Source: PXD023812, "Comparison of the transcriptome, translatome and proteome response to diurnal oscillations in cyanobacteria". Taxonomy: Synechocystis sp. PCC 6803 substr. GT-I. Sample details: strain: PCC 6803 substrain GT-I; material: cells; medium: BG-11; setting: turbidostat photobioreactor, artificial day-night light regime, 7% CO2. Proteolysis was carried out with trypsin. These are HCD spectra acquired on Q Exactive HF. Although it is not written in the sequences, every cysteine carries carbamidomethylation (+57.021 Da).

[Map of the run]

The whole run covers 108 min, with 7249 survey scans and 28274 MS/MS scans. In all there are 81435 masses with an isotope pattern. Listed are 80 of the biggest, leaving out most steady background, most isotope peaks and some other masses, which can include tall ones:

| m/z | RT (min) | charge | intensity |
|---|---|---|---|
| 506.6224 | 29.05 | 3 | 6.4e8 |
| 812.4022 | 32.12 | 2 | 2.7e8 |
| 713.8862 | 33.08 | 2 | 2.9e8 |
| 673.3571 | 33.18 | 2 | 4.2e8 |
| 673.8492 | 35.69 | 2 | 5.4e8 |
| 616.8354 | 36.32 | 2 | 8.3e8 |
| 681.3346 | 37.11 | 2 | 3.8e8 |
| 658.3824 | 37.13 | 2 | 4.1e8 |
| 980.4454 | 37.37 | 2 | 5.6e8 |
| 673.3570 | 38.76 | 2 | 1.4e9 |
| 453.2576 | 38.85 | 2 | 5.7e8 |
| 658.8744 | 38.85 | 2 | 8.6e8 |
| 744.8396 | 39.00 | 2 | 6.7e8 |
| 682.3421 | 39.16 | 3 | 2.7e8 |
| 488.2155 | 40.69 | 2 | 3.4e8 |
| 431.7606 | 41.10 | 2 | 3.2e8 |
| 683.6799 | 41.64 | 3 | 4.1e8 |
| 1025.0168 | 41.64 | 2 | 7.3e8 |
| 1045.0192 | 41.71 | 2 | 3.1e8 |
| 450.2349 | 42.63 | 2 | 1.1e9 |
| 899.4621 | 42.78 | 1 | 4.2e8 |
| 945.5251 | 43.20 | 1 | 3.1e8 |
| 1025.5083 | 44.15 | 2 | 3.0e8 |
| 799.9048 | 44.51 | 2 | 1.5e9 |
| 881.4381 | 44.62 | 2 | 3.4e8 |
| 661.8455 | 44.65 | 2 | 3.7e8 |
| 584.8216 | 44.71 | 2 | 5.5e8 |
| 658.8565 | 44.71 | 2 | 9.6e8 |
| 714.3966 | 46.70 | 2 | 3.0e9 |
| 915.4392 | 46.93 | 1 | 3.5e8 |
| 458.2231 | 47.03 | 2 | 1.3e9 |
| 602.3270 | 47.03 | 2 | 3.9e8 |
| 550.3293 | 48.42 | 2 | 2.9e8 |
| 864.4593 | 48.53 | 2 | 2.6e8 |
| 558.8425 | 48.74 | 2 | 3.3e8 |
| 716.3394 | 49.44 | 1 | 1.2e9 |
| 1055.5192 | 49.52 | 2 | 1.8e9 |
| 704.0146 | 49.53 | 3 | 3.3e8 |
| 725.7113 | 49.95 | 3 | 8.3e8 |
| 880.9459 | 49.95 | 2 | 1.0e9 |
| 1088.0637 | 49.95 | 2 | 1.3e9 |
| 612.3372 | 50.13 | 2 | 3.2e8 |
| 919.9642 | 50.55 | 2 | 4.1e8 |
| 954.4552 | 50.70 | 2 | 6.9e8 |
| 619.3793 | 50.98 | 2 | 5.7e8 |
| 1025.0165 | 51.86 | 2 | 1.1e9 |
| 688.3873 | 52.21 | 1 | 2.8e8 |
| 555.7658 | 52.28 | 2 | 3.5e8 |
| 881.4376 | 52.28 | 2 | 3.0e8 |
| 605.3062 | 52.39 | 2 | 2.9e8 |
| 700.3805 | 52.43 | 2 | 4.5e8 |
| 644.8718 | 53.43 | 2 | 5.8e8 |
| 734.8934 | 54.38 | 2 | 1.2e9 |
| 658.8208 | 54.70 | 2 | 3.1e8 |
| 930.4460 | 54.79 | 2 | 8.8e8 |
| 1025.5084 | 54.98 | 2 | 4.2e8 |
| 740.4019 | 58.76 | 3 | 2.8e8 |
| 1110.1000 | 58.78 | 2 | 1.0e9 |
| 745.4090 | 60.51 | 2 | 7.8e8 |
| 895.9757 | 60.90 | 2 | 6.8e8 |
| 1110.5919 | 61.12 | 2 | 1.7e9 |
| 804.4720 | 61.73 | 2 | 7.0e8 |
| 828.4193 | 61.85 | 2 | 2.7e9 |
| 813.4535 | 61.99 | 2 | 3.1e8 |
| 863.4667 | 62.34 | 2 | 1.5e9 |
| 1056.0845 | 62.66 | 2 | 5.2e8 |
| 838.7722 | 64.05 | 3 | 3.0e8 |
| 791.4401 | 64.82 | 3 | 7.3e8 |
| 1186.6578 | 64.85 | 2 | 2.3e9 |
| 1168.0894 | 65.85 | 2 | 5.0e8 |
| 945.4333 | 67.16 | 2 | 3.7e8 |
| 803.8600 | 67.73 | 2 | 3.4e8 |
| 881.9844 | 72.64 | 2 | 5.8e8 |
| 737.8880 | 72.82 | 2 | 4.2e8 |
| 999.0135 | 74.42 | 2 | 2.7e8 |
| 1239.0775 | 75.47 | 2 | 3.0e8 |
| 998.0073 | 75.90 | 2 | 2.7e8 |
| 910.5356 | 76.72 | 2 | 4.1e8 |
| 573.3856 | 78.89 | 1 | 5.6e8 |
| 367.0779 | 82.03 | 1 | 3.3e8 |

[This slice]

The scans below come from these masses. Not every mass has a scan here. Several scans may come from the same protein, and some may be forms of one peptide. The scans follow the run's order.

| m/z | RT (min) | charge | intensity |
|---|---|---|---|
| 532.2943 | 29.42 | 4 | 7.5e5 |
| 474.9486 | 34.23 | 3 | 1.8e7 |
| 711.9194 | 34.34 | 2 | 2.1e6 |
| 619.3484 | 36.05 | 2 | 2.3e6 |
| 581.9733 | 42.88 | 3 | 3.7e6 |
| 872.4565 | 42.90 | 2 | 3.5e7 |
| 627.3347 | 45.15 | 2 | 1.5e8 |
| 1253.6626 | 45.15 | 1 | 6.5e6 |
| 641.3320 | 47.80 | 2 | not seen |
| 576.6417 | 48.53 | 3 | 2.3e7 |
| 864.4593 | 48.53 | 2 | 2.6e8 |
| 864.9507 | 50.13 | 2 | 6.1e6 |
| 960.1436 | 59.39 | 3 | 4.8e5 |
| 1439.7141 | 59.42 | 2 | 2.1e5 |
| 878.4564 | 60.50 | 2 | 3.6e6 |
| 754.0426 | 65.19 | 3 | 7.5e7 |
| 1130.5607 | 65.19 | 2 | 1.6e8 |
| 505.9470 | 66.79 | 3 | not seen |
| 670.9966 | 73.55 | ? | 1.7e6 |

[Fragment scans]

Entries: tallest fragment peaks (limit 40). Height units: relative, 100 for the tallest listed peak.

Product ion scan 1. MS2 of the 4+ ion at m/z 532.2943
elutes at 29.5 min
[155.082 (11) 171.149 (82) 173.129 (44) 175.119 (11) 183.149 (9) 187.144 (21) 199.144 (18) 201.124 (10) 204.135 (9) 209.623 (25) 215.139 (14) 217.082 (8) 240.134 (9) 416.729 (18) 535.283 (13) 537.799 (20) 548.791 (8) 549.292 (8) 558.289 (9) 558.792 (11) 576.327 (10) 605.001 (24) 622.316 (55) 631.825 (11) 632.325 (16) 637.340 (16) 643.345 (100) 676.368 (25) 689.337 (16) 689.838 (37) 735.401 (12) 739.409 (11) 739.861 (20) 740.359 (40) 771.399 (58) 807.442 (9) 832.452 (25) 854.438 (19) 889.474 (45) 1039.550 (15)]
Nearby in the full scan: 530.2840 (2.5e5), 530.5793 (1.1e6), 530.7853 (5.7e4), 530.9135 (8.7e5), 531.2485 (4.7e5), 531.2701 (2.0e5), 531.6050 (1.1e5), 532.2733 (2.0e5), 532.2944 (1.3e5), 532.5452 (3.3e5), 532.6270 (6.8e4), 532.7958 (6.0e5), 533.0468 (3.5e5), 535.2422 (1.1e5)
Possible sequences:
  VVDSLGRPIDGKGPISSTATR - very high, 99%
Protein: ATP synthase subunit alpha (atpA, P27179)
Peak identities: y19+++ at 643.345 | a2 at 171.149 | y6 at 622.316 | y9 at 889.474 | int(SL-CO) at 173.129 | y20+++ at 676.368 | y8 at 832.452 | y18+++ at 605.001 | y11++ at 537.799 | b2 at 199.144 | y8++ at 416.729 | y5 at 535.283 | y7 at 735.401 | int(GP) at 155.082 | y1 at 175.119 | int(SL) at 201.124 | b8-NH3 at 807.442

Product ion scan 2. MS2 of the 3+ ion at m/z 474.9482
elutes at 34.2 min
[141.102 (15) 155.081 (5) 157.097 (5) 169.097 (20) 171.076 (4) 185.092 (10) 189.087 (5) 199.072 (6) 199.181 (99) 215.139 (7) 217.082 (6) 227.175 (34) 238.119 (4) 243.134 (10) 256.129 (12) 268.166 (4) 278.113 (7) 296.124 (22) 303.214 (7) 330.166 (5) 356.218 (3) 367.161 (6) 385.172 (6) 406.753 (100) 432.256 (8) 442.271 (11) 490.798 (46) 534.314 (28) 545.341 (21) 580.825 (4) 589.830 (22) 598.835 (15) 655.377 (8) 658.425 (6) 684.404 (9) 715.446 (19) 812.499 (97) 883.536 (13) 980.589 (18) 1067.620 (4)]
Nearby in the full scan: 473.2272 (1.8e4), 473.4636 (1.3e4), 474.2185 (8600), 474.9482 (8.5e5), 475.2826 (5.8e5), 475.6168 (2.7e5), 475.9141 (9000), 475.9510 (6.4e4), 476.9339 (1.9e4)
Possible sequences:
  LLESPAPGIIERK - very high, 99%
Protein: ATP synthase subunit alpha (atpA, P27179)
Peak identities: y7++ at 406.753 | a2 at 199.181 | y7 at 812.499 | y9++ at 490.798 | b2 at 227.175 | y10++ at 534.314 | y11-H2O++ at 589.830 | y4 at 545.341 | int(PA) at 169.097 | y6 at 715.446 | y9 at 980.589 | y11++ at 598.835 | int(PA-CO) at 141.102 | y8 at 883.536 | int(SPA) at 256.129 | y8++ at 442.271 | int(LE) at 243.134 | int(SP) at 185.092 | y12++ at 655.377 | y3 at 432.256 | y2 at 303.214 | int(LE-CO) at 215.139 | int(ES-H2O) at 199.072 | y5 at 658.425 | int(ESPA) at 385.172 | int(ES) at 217.082 | int(ES-CO) at 189.087 | int(LES) at 330.166 | int(SP-CO) at 157.097 | int(PG) at 155.081 | y10 at 1067.620 | int(SPA-H2O) at 238.119 | int(PGI) at 268.166 | b3 at 356.218

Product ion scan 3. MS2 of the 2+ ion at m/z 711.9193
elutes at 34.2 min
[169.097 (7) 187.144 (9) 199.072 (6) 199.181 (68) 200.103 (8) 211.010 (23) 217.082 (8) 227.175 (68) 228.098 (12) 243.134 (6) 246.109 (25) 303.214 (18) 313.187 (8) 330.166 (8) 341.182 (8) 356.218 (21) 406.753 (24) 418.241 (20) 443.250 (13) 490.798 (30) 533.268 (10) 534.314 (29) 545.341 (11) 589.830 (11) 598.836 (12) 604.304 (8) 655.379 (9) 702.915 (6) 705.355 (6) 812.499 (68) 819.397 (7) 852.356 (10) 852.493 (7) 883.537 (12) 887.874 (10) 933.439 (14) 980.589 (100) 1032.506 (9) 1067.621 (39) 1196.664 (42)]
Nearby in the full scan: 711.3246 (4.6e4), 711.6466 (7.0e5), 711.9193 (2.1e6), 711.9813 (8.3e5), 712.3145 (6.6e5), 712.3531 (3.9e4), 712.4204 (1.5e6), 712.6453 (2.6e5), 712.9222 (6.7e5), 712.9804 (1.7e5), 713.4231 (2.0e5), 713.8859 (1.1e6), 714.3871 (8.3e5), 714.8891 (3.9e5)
The same neutral mass as scan 2, at another charge and at about the same time. Shared peaks include that scan's y7++, y8, y9, y9++, y10, y10++, y11++ and y12++.
Possible sequences:
  LLESPAPGIIERK - very high, 99%
Protein: ATP synthase subunit alpha (atpA, P27179)
Peak identities: y9 at 980.589 | a2 at 199.181 | y7 at 812.499 | b2 at 227.175 | y11 at 1196.664 | y10 at 1067.621 | y9++ at 490.798 | y10++ at 534.314 | y7++ at 406.753 | b3 at 356.218 | y2 at 303.214 | b4 at 443.250 | y11++ at 598.836 | y8 at 883.537 | y11-H2O++ at 589.830 | y4 at 545.341 | y12++ at 655.379 | int(ES) at 217.082 | int(LES) at 330.166 | int(PA) at 169.097 | int(ES-H2O) at 199.072 | prec-H2O++ at 702.915 | int(LE) at 243.134

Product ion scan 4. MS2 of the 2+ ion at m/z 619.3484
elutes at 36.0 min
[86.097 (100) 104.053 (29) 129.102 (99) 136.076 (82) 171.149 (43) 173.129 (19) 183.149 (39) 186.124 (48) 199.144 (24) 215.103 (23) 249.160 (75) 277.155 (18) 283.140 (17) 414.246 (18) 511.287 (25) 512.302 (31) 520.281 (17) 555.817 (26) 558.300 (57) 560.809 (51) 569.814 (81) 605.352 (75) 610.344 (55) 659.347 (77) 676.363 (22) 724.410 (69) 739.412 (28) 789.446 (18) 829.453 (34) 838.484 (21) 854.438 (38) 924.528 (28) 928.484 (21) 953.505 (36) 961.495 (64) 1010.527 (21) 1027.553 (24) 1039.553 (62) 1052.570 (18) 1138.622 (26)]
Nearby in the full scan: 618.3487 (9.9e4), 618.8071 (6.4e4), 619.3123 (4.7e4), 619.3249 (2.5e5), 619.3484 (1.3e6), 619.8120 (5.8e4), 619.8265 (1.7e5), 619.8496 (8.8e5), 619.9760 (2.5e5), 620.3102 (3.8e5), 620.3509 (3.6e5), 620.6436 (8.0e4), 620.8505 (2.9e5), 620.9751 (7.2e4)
Possible sequences: unassigned

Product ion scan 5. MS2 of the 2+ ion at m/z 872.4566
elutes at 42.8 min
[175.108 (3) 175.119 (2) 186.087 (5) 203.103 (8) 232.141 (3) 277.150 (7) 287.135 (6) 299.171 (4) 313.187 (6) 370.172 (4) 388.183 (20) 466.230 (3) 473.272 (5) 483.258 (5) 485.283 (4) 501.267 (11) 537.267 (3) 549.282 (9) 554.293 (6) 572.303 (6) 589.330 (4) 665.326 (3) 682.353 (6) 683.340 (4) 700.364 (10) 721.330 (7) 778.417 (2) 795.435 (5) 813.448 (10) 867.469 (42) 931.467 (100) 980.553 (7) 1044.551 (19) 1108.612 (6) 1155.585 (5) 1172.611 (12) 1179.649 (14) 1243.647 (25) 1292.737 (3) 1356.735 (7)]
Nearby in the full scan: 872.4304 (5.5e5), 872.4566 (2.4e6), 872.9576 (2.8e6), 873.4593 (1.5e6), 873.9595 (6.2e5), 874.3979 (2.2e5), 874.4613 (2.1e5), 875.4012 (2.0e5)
Possible sequences:
  TTGQIAQIPIGDAM[+15.9949]VGR - very high, 99%
Protein: ATP synthase subunit alpha (atpA, P27179)
Peak identities: y9 at 931.467 | y9-CH4SO at 867.469 | y12 at 1243.647 | b4 at 388.183 | y10 at 1044.551 | y12-CH4SO at 1179.649 | y11 at 1172.611 | b5 at 501.267 | b7 at 700.364 | b8 at 813.448 | y5 at 549.282 | b2 at 203.103 | y7 at 721.330 | y13 at 1356.735 | y10-CH4SO at 980.553 | int(TGQ) at 287.135 | b6-H2O at 554.293 | b7-H2O at 682.353 | int(QIA) at 313.187 | b6 at 572.303 | y11-CH4SO at 1108.612 | a5 at 473.272 | int(GQ) at 186.087 | b5-H2O at 483.258 | b8-H2O at 795.435 | y11-NH3 at 1155.585 | b4-H2O at 370.172 | b7-NH3 at 683.340 | int(GQI) at 299.171 | y5-CH4SO at 485.283 | y2 at 232.141 | y13-CH4SO at 1292.737 | a2 at 175.108 | y1 at 175.119

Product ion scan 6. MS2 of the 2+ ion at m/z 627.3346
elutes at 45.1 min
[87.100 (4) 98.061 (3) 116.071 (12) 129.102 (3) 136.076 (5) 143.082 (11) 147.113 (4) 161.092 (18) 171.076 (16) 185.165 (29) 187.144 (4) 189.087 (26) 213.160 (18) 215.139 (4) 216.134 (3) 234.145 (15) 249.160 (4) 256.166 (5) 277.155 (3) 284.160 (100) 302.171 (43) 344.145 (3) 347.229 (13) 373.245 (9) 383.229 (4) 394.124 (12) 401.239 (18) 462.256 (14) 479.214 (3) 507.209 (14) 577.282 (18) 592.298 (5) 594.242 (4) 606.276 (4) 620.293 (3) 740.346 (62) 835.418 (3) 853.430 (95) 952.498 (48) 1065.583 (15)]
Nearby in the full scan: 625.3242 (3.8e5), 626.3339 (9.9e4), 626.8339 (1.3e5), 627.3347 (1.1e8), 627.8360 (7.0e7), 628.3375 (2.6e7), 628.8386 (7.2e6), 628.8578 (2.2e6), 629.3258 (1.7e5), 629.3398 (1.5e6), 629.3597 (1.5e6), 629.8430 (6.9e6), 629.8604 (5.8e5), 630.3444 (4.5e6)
Possible sequences:
  STLVIYDDLSK - very high, 99%
Protein: ATP synthase subunit alpha (atpA, P27179)
Peak identities: b3-H2O at 284.160 | y7 at 853.430 | y6 at 740.346 | y8 at 952.498 | b3 at 302.171 | int(LV-CO) at 185.165 | b2 at 189.087 | b4 at 401.239 | int(LV) at 213.160 | a2 at 161.092 | y5 at 577.282 | b2-H2O at 171.076 | y9 at 1065.583 | y2 at 234.145 | y4 at 462.256 | int(IYDD) at 507.209 | y3 at 347.229 | int(YDD) at 394.124 | a4 at 373.245 | immonium Y at 136.076 | y1 at 147.113 | b4-H2O at 383.229 | int(IY-CO) at 249.160 | int(TL-CO) at 187.144 | int(TL) at 215.139 | int(IY) at 277.155 | y1-H2O at 129.102 | int(DDL) at 344.145 | y2-H2O at 216.134 | y7-H2O at 835.418

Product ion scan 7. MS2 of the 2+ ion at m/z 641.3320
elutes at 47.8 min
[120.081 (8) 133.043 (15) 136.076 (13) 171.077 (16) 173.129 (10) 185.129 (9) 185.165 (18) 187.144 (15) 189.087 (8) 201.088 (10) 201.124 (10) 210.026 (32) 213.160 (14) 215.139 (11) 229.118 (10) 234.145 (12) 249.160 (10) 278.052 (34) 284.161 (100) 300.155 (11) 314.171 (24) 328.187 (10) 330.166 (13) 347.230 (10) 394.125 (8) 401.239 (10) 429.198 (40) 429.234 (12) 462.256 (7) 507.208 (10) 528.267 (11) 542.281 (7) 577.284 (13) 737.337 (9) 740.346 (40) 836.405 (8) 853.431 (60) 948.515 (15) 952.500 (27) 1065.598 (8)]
Possible sequences:
  [+27.9949]-STLVIYDDLSK - very low, 20%
  S[+27.9949]TLVIYDDLSK - very low, 15%
  ST[+27.9949]LVIYDDLSK - very low, 10%
These differ only in where the modification sits.
Protein: ATP synthase subunit alpha (atpA, P27179), if the peptide is right
Peak identities for the leading candidate: y7 at 853.431 | y6 at 740.346 | y8 at 952.500 | b3 at 330.166 | y5 at 577.284 | immonium Y at 136.076 | y2 at 234.145 | b4 at 429.234 | a4 at 401.239 | y3 at 347.230 | int(IYDD) at 507.208 | y7-NH3 at 836.405 | int(YDD) at 394.125 | a2 at 189.087 | y4 at 462.256

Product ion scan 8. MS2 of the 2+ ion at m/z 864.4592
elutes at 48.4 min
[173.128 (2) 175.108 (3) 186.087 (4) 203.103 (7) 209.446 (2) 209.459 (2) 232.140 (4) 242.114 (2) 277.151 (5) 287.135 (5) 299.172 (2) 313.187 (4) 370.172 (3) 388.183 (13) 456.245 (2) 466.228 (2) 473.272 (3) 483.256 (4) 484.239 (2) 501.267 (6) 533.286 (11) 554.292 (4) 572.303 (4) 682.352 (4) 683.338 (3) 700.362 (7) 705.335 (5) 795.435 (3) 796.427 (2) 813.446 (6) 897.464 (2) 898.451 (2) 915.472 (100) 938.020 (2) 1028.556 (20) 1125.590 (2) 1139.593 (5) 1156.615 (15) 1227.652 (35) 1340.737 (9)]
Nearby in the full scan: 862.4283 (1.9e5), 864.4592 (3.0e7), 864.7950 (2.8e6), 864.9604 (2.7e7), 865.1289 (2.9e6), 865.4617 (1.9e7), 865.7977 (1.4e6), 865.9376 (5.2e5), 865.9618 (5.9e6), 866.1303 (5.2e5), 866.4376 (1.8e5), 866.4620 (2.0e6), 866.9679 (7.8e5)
Relative to scan 5, the neutral mass is about 15.99 Da lighter. Shared peaks include scan 5's b2, b4, b5, b6, b7, b8 and y2. Shifted by that mass: scan 5's y5 to 533.286, y7 to 705.335, y9 to 915.472, y10 to 1028.556, y11 to 1156.615.
Possible sequences:
  TTGQIAQIPIGDAMVGR - very high, 99%
Protein: ATP synthase subunit alpha (atpA, P27179)
Peak identities: y9 at 915.472 | y12 at 1227.652 | y10 at 1028.556 | y11 at 1156.615 | b4 at 388.183 | y5 at 533.286 | y13 at 1340.737 | b7 at 700.362 | b2 at 203.103 | b5 at 501.267 | b8 at 813.446 | y11-NH3 at 1139.593 | int(TGQ) at 287.135 | y7 at 705.335 | y2 at 232.140 | int(QIA) at 313.187 | b6-H2O at 554.292 | int(GQ) at 186.087 | b7-H2O at 682.352 | b5-H2O at 483.256 | b6 at 572.303 | b4-H2O at 370.172 | a5 at 473.272 | b8-H2O at 795.435 | a2 at 175.108 | b7-NH3 at 683.338 | int(GQI) at 299.172 | b8-NH3 at 796.427 | y9-H2O at 897.464 | b5-NH3 at 484.239 | b3-H2O at 242.114 | y9-NH3 at 898.451

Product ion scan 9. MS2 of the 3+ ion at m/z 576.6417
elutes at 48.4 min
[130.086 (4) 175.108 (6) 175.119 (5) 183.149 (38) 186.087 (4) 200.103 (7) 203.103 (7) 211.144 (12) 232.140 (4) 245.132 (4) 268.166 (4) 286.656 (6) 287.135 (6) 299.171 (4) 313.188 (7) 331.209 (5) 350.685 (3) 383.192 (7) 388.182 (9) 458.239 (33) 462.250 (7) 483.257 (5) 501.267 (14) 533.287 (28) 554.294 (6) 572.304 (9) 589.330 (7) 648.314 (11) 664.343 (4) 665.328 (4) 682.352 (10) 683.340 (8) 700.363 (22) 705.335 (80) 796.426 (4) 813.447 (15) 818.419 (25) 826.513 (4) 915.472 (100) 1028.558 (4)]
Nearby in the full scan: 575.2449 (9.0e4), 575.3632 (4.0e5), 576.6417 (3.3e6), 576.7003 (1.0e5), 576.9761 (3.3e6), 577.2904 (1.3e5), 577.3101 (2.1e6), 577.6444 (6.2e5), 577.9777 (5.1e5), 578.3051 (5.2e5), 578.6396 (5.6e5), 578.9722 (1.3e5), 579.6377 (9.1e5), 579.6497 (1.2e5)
Same neutral mass as scan 8, at another charge and at about the same time. The peaks in common include that scan's b6, b7, b8, y2, y5, y7, y9 and y10.
Possible sequences:
  TTGQIAQIPIGDAMVGR - very high, 99%
Protein: ATP synthase subunit alpha (atpA, P27179)
Peak identities: y9 at 915.472 | y7 at 705.335 | int(IP-CO) at 183.149 | y9++ at 458.239 | y5 at 533.287 | y8 at 818.419 | b7 at 700.363 | b8 at 813.447 | b5 at 501.267 | int(IP) at 211.144 | y6 at 648.314 | b7-H2O at 682.352 | b6 at 572.304 | b4 at 388.182 | b7-NH3 at 683.340 | int(QIA) at 313.188 | b2 at 203.103 | y4 at 462.250 | int(AQ) at 200.103 | int(PIGD) at 383.192 | a2 at 175.108 | int(TGQ) at 287.135 | b6-H2O at 554.294 | y3 at 331.209 | b5-H2O at 483.257 | y1 at 175.119 | int(GQ) at 186.087 | int(PIG) at 268.166 | y2 at 232.140 | y10 at 1028.558 | b8-NH3 at 796.426 | int(GQI) at 299.171

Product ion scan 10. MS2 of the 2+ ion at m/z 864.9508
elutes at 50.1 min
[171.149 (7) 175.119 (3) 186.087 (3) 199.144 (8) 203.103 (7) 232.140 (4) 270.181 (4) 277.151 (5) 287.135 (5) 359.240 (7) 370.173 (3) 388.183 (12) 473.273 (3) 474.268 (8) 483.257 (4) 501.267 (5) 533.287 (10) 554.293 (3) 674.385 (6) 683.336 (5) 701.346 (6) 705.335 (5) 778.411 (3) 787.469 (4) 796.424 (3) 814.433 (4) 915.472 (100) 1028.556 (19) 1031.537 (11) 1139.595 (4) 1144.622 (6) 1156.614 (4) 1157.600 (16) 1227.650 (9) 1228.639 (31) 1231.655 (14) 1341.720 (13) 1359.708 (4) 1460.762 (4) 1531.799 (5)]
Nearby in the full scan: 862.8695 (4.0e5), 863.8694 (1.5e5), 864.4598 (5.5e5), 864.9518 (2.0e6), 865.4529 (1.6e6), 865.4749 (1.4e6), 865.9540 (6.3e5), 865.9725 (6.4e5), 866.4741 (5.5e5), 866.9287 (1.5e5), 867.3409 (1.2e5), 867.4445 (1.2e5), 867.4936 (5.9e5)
Against scan 8, this peptide measures about 0.98 Da heavier. Recurring here: that scan's b2, b4, b5, y2, y5, y7, y9 and y10. Moved by the same mass: scan 8's b7 to 701.346, b8 to 814.433, y11 to 1157.600, y12 to 1228.639, y13 to 1341.720.
Possible sequences:
  TTGQIAQ[+0.9840]IPIGDAMVGR - very high, 99%
Protein: ATP synthase subunit alpha (atpA, P27179)
Peak identities: y9 at 915.472 | y12 at 1228.639 | y10 at 1028.556 | y11 at 1157.600 | y13 at 1341.720 | b4 at 388.183 | y5 at 533.287 | b2 at 203.103 | b7 at 701.346 | y7 at 705.335 | b5 at 501.267 | int(TGQ) at 287.135 | b7-H2O at 683.336 | b8 at 814.433 | b5-H2O at 483.257 | y11-H2O at 1139.595 | y2 at 232.140 | b4-H2O at 370.173 | int(GQ) at 186.087 | y1 at 175.119 | a5 at 473.273 | b8-H2O at 796.424 | b6-H2O at 554.293

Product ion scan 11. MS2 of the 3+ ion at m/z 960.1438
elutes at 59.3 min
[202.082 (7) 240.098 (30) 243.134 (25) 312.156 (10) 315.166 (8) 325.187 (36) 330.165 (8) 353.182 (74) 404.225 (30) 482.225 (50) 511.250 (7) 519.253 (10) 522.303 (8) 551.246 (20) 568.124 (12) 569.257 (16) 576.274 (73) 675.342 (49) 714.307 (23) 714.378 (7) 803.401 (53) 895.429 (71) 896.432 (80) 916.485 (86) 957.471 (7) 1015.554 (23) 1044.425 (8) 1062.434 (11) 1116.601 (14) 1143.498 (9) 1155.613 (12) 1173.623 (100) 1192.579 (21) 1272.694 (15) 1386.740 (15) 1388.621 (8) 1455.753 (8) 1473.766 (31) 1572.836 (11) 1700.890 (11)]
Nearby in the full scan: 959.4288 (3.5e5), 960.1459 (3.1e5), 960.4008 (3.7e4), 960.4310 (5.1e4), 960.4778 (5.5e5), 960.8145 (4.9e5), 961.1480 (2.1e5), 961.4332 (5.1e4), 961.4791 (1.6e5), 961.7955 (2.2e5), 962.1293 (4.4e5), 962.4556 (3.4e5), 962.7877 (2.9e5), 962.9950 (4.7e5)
Possible sequences:
  QQIESYDQSVQVSNVGTVLQVGDGTAR - very high, 99%
Protein: ATP synthase subunit alpha (atpA, P27179)
Peak identities: y12 at 1173.623 | y9 at 916.485 | b3-NH3 at 353.182 | y6 at 576.274 | y8 at 803.401 | b4-NH3 at 482.225 | y7 at 675.342 | y15 at 1473.766 | y4 at 404.225 | b2-NH3 at 240.098 | int(IE) at 243.134 | y10 at 1015.554 | b5-NH3 at 569.257 | y14 at 1386.740 | y13 at 1272.694 | y11 at 1116.601 | y12-H2O at 1155.613 | b9-NH3 at 1062.434 | y16 at 1572.836 | y17 at 1700.890 | y5 at 519.253 | int(IES-H2O) at 312.156 | b12-NH3 at 1388.621 | int(IES) at 330.165 | y15-H2O at 1455.753 | int(QSV) at 315.166 | int(SN) at 202.082

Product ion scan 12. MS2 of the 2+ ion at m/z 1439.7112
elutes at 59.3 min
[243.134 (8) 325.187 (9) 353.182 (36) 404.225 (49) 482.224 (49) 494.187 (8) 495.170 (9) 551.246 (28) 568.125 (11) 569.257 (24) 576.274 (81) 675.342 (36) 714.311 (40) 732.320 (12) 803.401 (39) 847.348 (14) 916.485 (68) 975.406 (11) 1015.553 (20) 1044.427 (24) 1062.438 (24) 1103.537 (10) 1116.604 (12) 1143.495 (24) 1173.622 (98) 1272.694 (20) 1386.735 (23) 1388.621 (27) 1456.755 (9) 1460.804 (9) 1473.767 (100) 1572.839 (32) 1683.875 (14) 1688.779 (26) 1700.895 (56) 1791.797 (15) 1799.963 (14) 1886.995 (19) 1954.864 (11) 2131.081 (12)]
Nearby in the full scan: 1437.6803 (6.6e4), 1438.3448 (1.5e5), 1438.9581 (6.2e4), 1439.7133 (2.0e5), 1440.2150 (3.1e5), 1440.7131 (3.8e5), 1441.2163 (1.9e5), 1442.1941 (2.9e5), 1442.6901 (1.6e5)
The same neutral mass as scan 11, in a different charge state and at about the same time. The peaks in common include scan 11's y10, y11, y12, y13, y14, y15, y16 and y17.
Possible sequences:
  QQIESYDQSVQVSNVGTVLQVGDGTAR - very high, 99%
Protein: ATP synthase subunit alpha (atpA, P27179)
Peak identities: y15 at 1473.767 | y12 at 1173.622 | y6 at 576.274 | y9 at 916.485 | y17 at 1700.895 | y4 at 404.225 | b4-NH3 at 482.224 | y8 at 803.401 | y7 at 675.342 | b3-NH3 at 353.182 | y16 at 1572.839 | b12-NH3 at 1388.621 | b15-NH3 at 1688.779 | b9-NH3 at 1062.438 | b5-NH3 at 569.257 | y14 at 1386.735 | y13 at 1272.694 | y10 at 1015.553 | y19 at 1886.995 | b7-NH3 at 847.348 | y17-NH3 at 1683.875 | y18 at 1799.963 | b6-NH3 at 732.320 | y11 at 1116.604 | b8-NH3 at 975.406 | int(ESYD) at 495.170 | int(IE) at 243.134 | int(SYDQ) at 494.187

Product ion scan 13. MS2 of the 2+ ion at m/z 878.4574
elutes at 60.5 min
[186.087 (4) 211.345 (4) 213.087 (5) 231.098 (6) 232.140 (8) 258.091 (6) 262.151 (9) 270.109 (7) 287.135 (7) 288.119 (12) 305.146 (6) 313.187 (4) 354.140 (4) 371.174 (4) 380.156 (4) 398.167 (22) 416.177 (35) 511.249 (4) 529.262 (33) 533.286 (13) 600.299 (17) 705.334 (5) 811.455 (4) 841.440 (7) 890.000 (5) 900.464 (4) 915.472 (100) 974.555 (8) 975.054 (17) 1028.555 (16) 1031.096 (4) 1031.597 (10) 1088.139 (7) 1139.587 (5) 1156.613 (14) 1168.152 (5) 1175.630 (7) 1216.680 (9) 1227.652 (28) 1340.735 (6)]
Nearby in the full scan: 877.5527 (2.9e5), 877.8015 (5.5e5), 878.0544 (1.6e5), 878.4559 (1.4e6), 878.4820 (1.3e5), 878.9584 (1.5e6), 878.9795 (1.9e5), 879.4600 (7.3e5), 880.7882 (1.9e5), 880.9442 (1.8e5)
Possible sequences:
  [+27.9949]-TTGQIAQIPIGDAMVGR - low, 40%
  T[+27.9949]TGQIAQIPIGDAMVGR - very low, 25%
  TT[+27.9949]GQIAQIPIGDAMVGR - very low, 25%
These differ only in where the modification sits.
Protein: ATP synthase subunit alpha (atpA, P27179)
Peak identities for the leading candidate: y9 at 915.472 | b4 at 416.177 | b5 at 529.262 | y12 at 1227.652 | b4-H2O at 398.167 | b6 at 600.299 | y10 at 1028.555 | y11 at 1156.613 | y5 at 533.286 | b3 at 288.119 | y2 at 232.140 | b3-H2O at 270.109 | b8 at 841.440 | int(TGQ) at 287.135 | b2 at 231.098 | y13 at 1340.735 | y7 at 705.334 | b2-H2O at 213.087 | y11-NH3 at 1139.587 | int(GQ) at 186.087 | int(QIA) at 313.187 | b5-H2O at 511.249

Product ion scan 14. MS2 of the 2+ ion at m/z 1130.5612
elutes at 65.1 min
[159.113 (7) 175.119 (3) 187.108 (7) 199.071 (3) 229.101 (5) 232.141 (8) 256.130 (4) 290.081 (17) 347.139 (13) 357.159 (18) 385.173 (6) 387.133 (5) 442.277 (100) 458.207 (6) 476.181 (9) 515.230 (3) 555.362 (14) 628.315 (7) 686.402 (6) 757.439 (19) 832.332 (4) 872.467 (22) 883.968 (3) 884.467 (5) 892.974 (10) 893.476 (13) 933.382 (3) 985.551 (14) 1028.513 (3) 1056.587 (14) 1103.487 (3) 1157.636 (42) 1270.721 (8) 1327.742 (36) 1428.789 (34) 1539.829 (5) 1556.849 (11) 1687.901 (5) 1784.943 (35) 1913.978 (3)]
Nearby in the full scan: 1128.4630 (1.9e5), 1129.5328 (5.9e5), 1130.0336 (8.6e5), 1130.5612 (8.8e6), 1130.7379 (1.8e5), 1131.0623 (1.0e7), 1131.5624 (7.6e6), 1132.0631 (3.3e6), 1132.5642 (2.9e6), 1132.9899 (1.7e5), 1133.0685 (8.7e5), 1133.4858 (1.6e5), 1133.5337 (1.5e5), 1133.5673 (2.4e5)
Possible sequences:
  SVCEPMQTGITAIDAMIPIGR - very high, 99%
Protein: ATP synthase subunit alpha (atpA, P27179)
Peak identities: y4 at 442.277 | y11 at 1157.636 | y13 at 1327.742 | y17 at 1784.943 | y14 at 1428.789 | y8 at 872.467 | y7 at 757.439 | int(PMQ) at 357.159 | int(CE) at 290.081 | y10 at 1056.587 | y9 at 985.551 | y5 at 555.362 | b3 at 347.139 | y17++ 13C at 893.476 | y15 at 1556.849 | y17++ at 892.974 | b4 at 476.181 | y2 at 232.141 | y12 at 1270.721 | b2 at 187.108 | int(PMQTGI) at 628.315 | a2 at 159.113 | y6 at 686.402 | int(PMQT) at 458.207 | y17-NH3++ at 884.467 | y15-NH3 at 1539.829 | int(CEP) at 387.133 | y16 at 1687.901 | int(PM) at 229.101 | b7 at 832.332 | y17-H2O++ at 883.968 | y18 at 1913.978 | y1 at 175.119 | int(PMQTG) at 515.230 | b10 at 1103.487 | b8 at 933.382 | y19-H2O++ at 1028.513

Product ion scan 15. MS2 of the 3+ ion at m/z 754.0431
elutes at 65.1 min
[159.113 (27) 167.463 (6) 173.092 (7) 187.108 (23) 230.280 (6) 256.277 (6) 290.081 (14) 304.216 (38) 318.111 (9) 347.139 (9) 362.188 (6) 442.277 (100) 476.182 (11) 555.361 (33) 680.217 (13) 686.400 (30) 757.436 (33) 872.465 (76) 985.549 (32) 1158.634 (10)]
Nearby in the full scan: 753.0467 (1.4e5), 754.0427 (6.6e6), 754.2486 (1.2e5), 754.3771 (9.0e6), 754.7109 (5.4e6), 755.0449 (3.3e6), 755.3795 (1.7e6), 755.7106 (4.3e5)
Same neutral mass as scan 14, at another charge and at about the same time. The peaks in common include that scan's b3, b4, y4, y5, y6, y7, y8 and y9.
Possible sequences:
  SVCEPMQTGITAIDAMIPIGR - high, 90%
Protein: ATP synthase subunit alpha (atpA, P27179)
Peak identities: y4 at 442.277 | y8 at 872.465 | y7 at 757.436 | y5 at 555.361 | y9 at 985.549 | y6 at 686.400 | a2 at 159.113 | b2 at 187.108 | int(CE) at 290.081 | b4 at 476.182 | b3 at 347.139 | int(DAM) at 318.111 | int(TA) at 173.092

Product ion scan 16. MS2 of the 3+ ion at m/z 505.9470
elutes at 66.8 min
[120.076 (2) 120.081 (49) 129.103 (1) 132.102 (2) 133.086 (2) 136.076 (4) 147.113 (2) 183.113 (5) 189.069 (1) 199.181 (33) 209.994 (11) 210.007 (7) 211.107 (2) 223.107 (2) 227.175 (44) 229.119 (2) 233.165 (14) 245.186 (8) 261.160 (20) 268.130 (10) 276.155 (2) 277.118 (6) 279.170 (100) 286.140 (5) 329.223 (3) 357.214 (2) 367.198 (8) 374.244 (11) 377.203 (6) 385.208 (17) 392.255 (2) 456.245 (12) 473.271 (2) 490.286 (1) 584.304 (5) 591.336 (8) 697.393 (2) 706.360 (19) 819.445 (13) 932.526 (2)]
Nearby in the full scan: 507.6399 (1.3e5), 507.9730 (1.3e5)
Possible sequences:
  [+26.0157]-ASTVAQIIDTLTEK - high, 85%
Protein: ATP synthase subunit alpha (atpA, P27179)
Peak identities: y6 at 706.360 | b4 at 385.208 | y7 at 819.445 | b5 at 456.245 | b3-H2O at 268.130 | b4-H2O at 367.198 | y5 at 591.336 | y3 at 377.203 | b6 at 584.304 | b3 at 286.140 | y1 at 147.113 | y8 at 932.526 | a4 at 357.214 | y2 at 276.155 | b7 at 697.393 | y4 at 490.286 | y1-H2O at 129.103

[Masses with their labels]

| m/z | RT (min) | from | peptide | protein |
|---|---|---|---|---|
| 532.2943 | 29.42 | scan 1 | VVDSLGRPIDGKGPISSTATR | atpA |
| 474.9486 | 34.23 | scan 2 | LLESPAPGIIERK | atpA |
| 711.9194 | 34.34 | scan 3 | LLESPAPGIIERK | atpA |
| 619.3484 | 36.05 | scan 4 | unassigned | - |
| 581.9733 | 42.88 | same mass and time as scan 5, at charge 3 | TTGQIAQIPIGDAM[+15.9949]VGR | atpA |
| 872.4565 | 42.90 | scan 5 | TTGQIAQIPIGDAM[+15.9949]VGR | atpA |
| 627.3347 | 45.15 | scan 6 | STLVIYDDLSK | atpA |
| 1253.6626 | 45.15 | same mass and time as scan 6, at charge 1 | STLVIYDDLSK | atpA |
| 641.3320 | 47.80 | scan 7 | [+27.9949]-STLVIYDDLSK (only a guess) | atpA, if the peptide is right |
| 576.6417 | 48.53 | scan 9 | TTGQIAQIPIGDAMVGR | atpA |
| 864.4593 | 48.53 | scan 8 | TTGQIAQIPIGDAMVGR | atpA |
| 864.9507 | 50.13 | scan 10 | TTGQIAQ[+0.9840]IPIGDAMVGR | atpA |
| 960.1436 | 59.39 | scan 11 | QQIESYDQSVQVSNVGTVLQVGDGTAR | atpA |
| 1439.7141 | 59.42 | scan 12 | QQIESYDQSVQVSNVGTVLQVGDGTAR | atpA |
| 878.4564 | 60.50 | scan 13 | [+27.9949]-TTGQIAQIPIGDAMVGR (site uncertain) | atpA |
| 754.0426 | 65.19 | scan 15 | SVCEPMQTGITAIDAMIPIGR | atpA |
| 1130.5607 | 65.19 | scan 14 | SVCEPMQTGITAIDAMIPIGR | atpA |
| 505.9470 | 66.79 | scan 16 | [+26.0157]-ASTVAQIIDTLTEK | atpA |
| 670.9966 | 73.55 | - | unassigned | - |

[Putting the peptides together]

- Scans 1, 2, 3, 5, 6, 8, 9, 10, 11, 12, 13, 14, 15 and 16: 7 peptides of ATP synthase subunit alpha (atpA, P27179). These scans cover residues 15-41, 91-162, 203-216 and 256-266 of its 503 residues. Scan 7 may belong here too.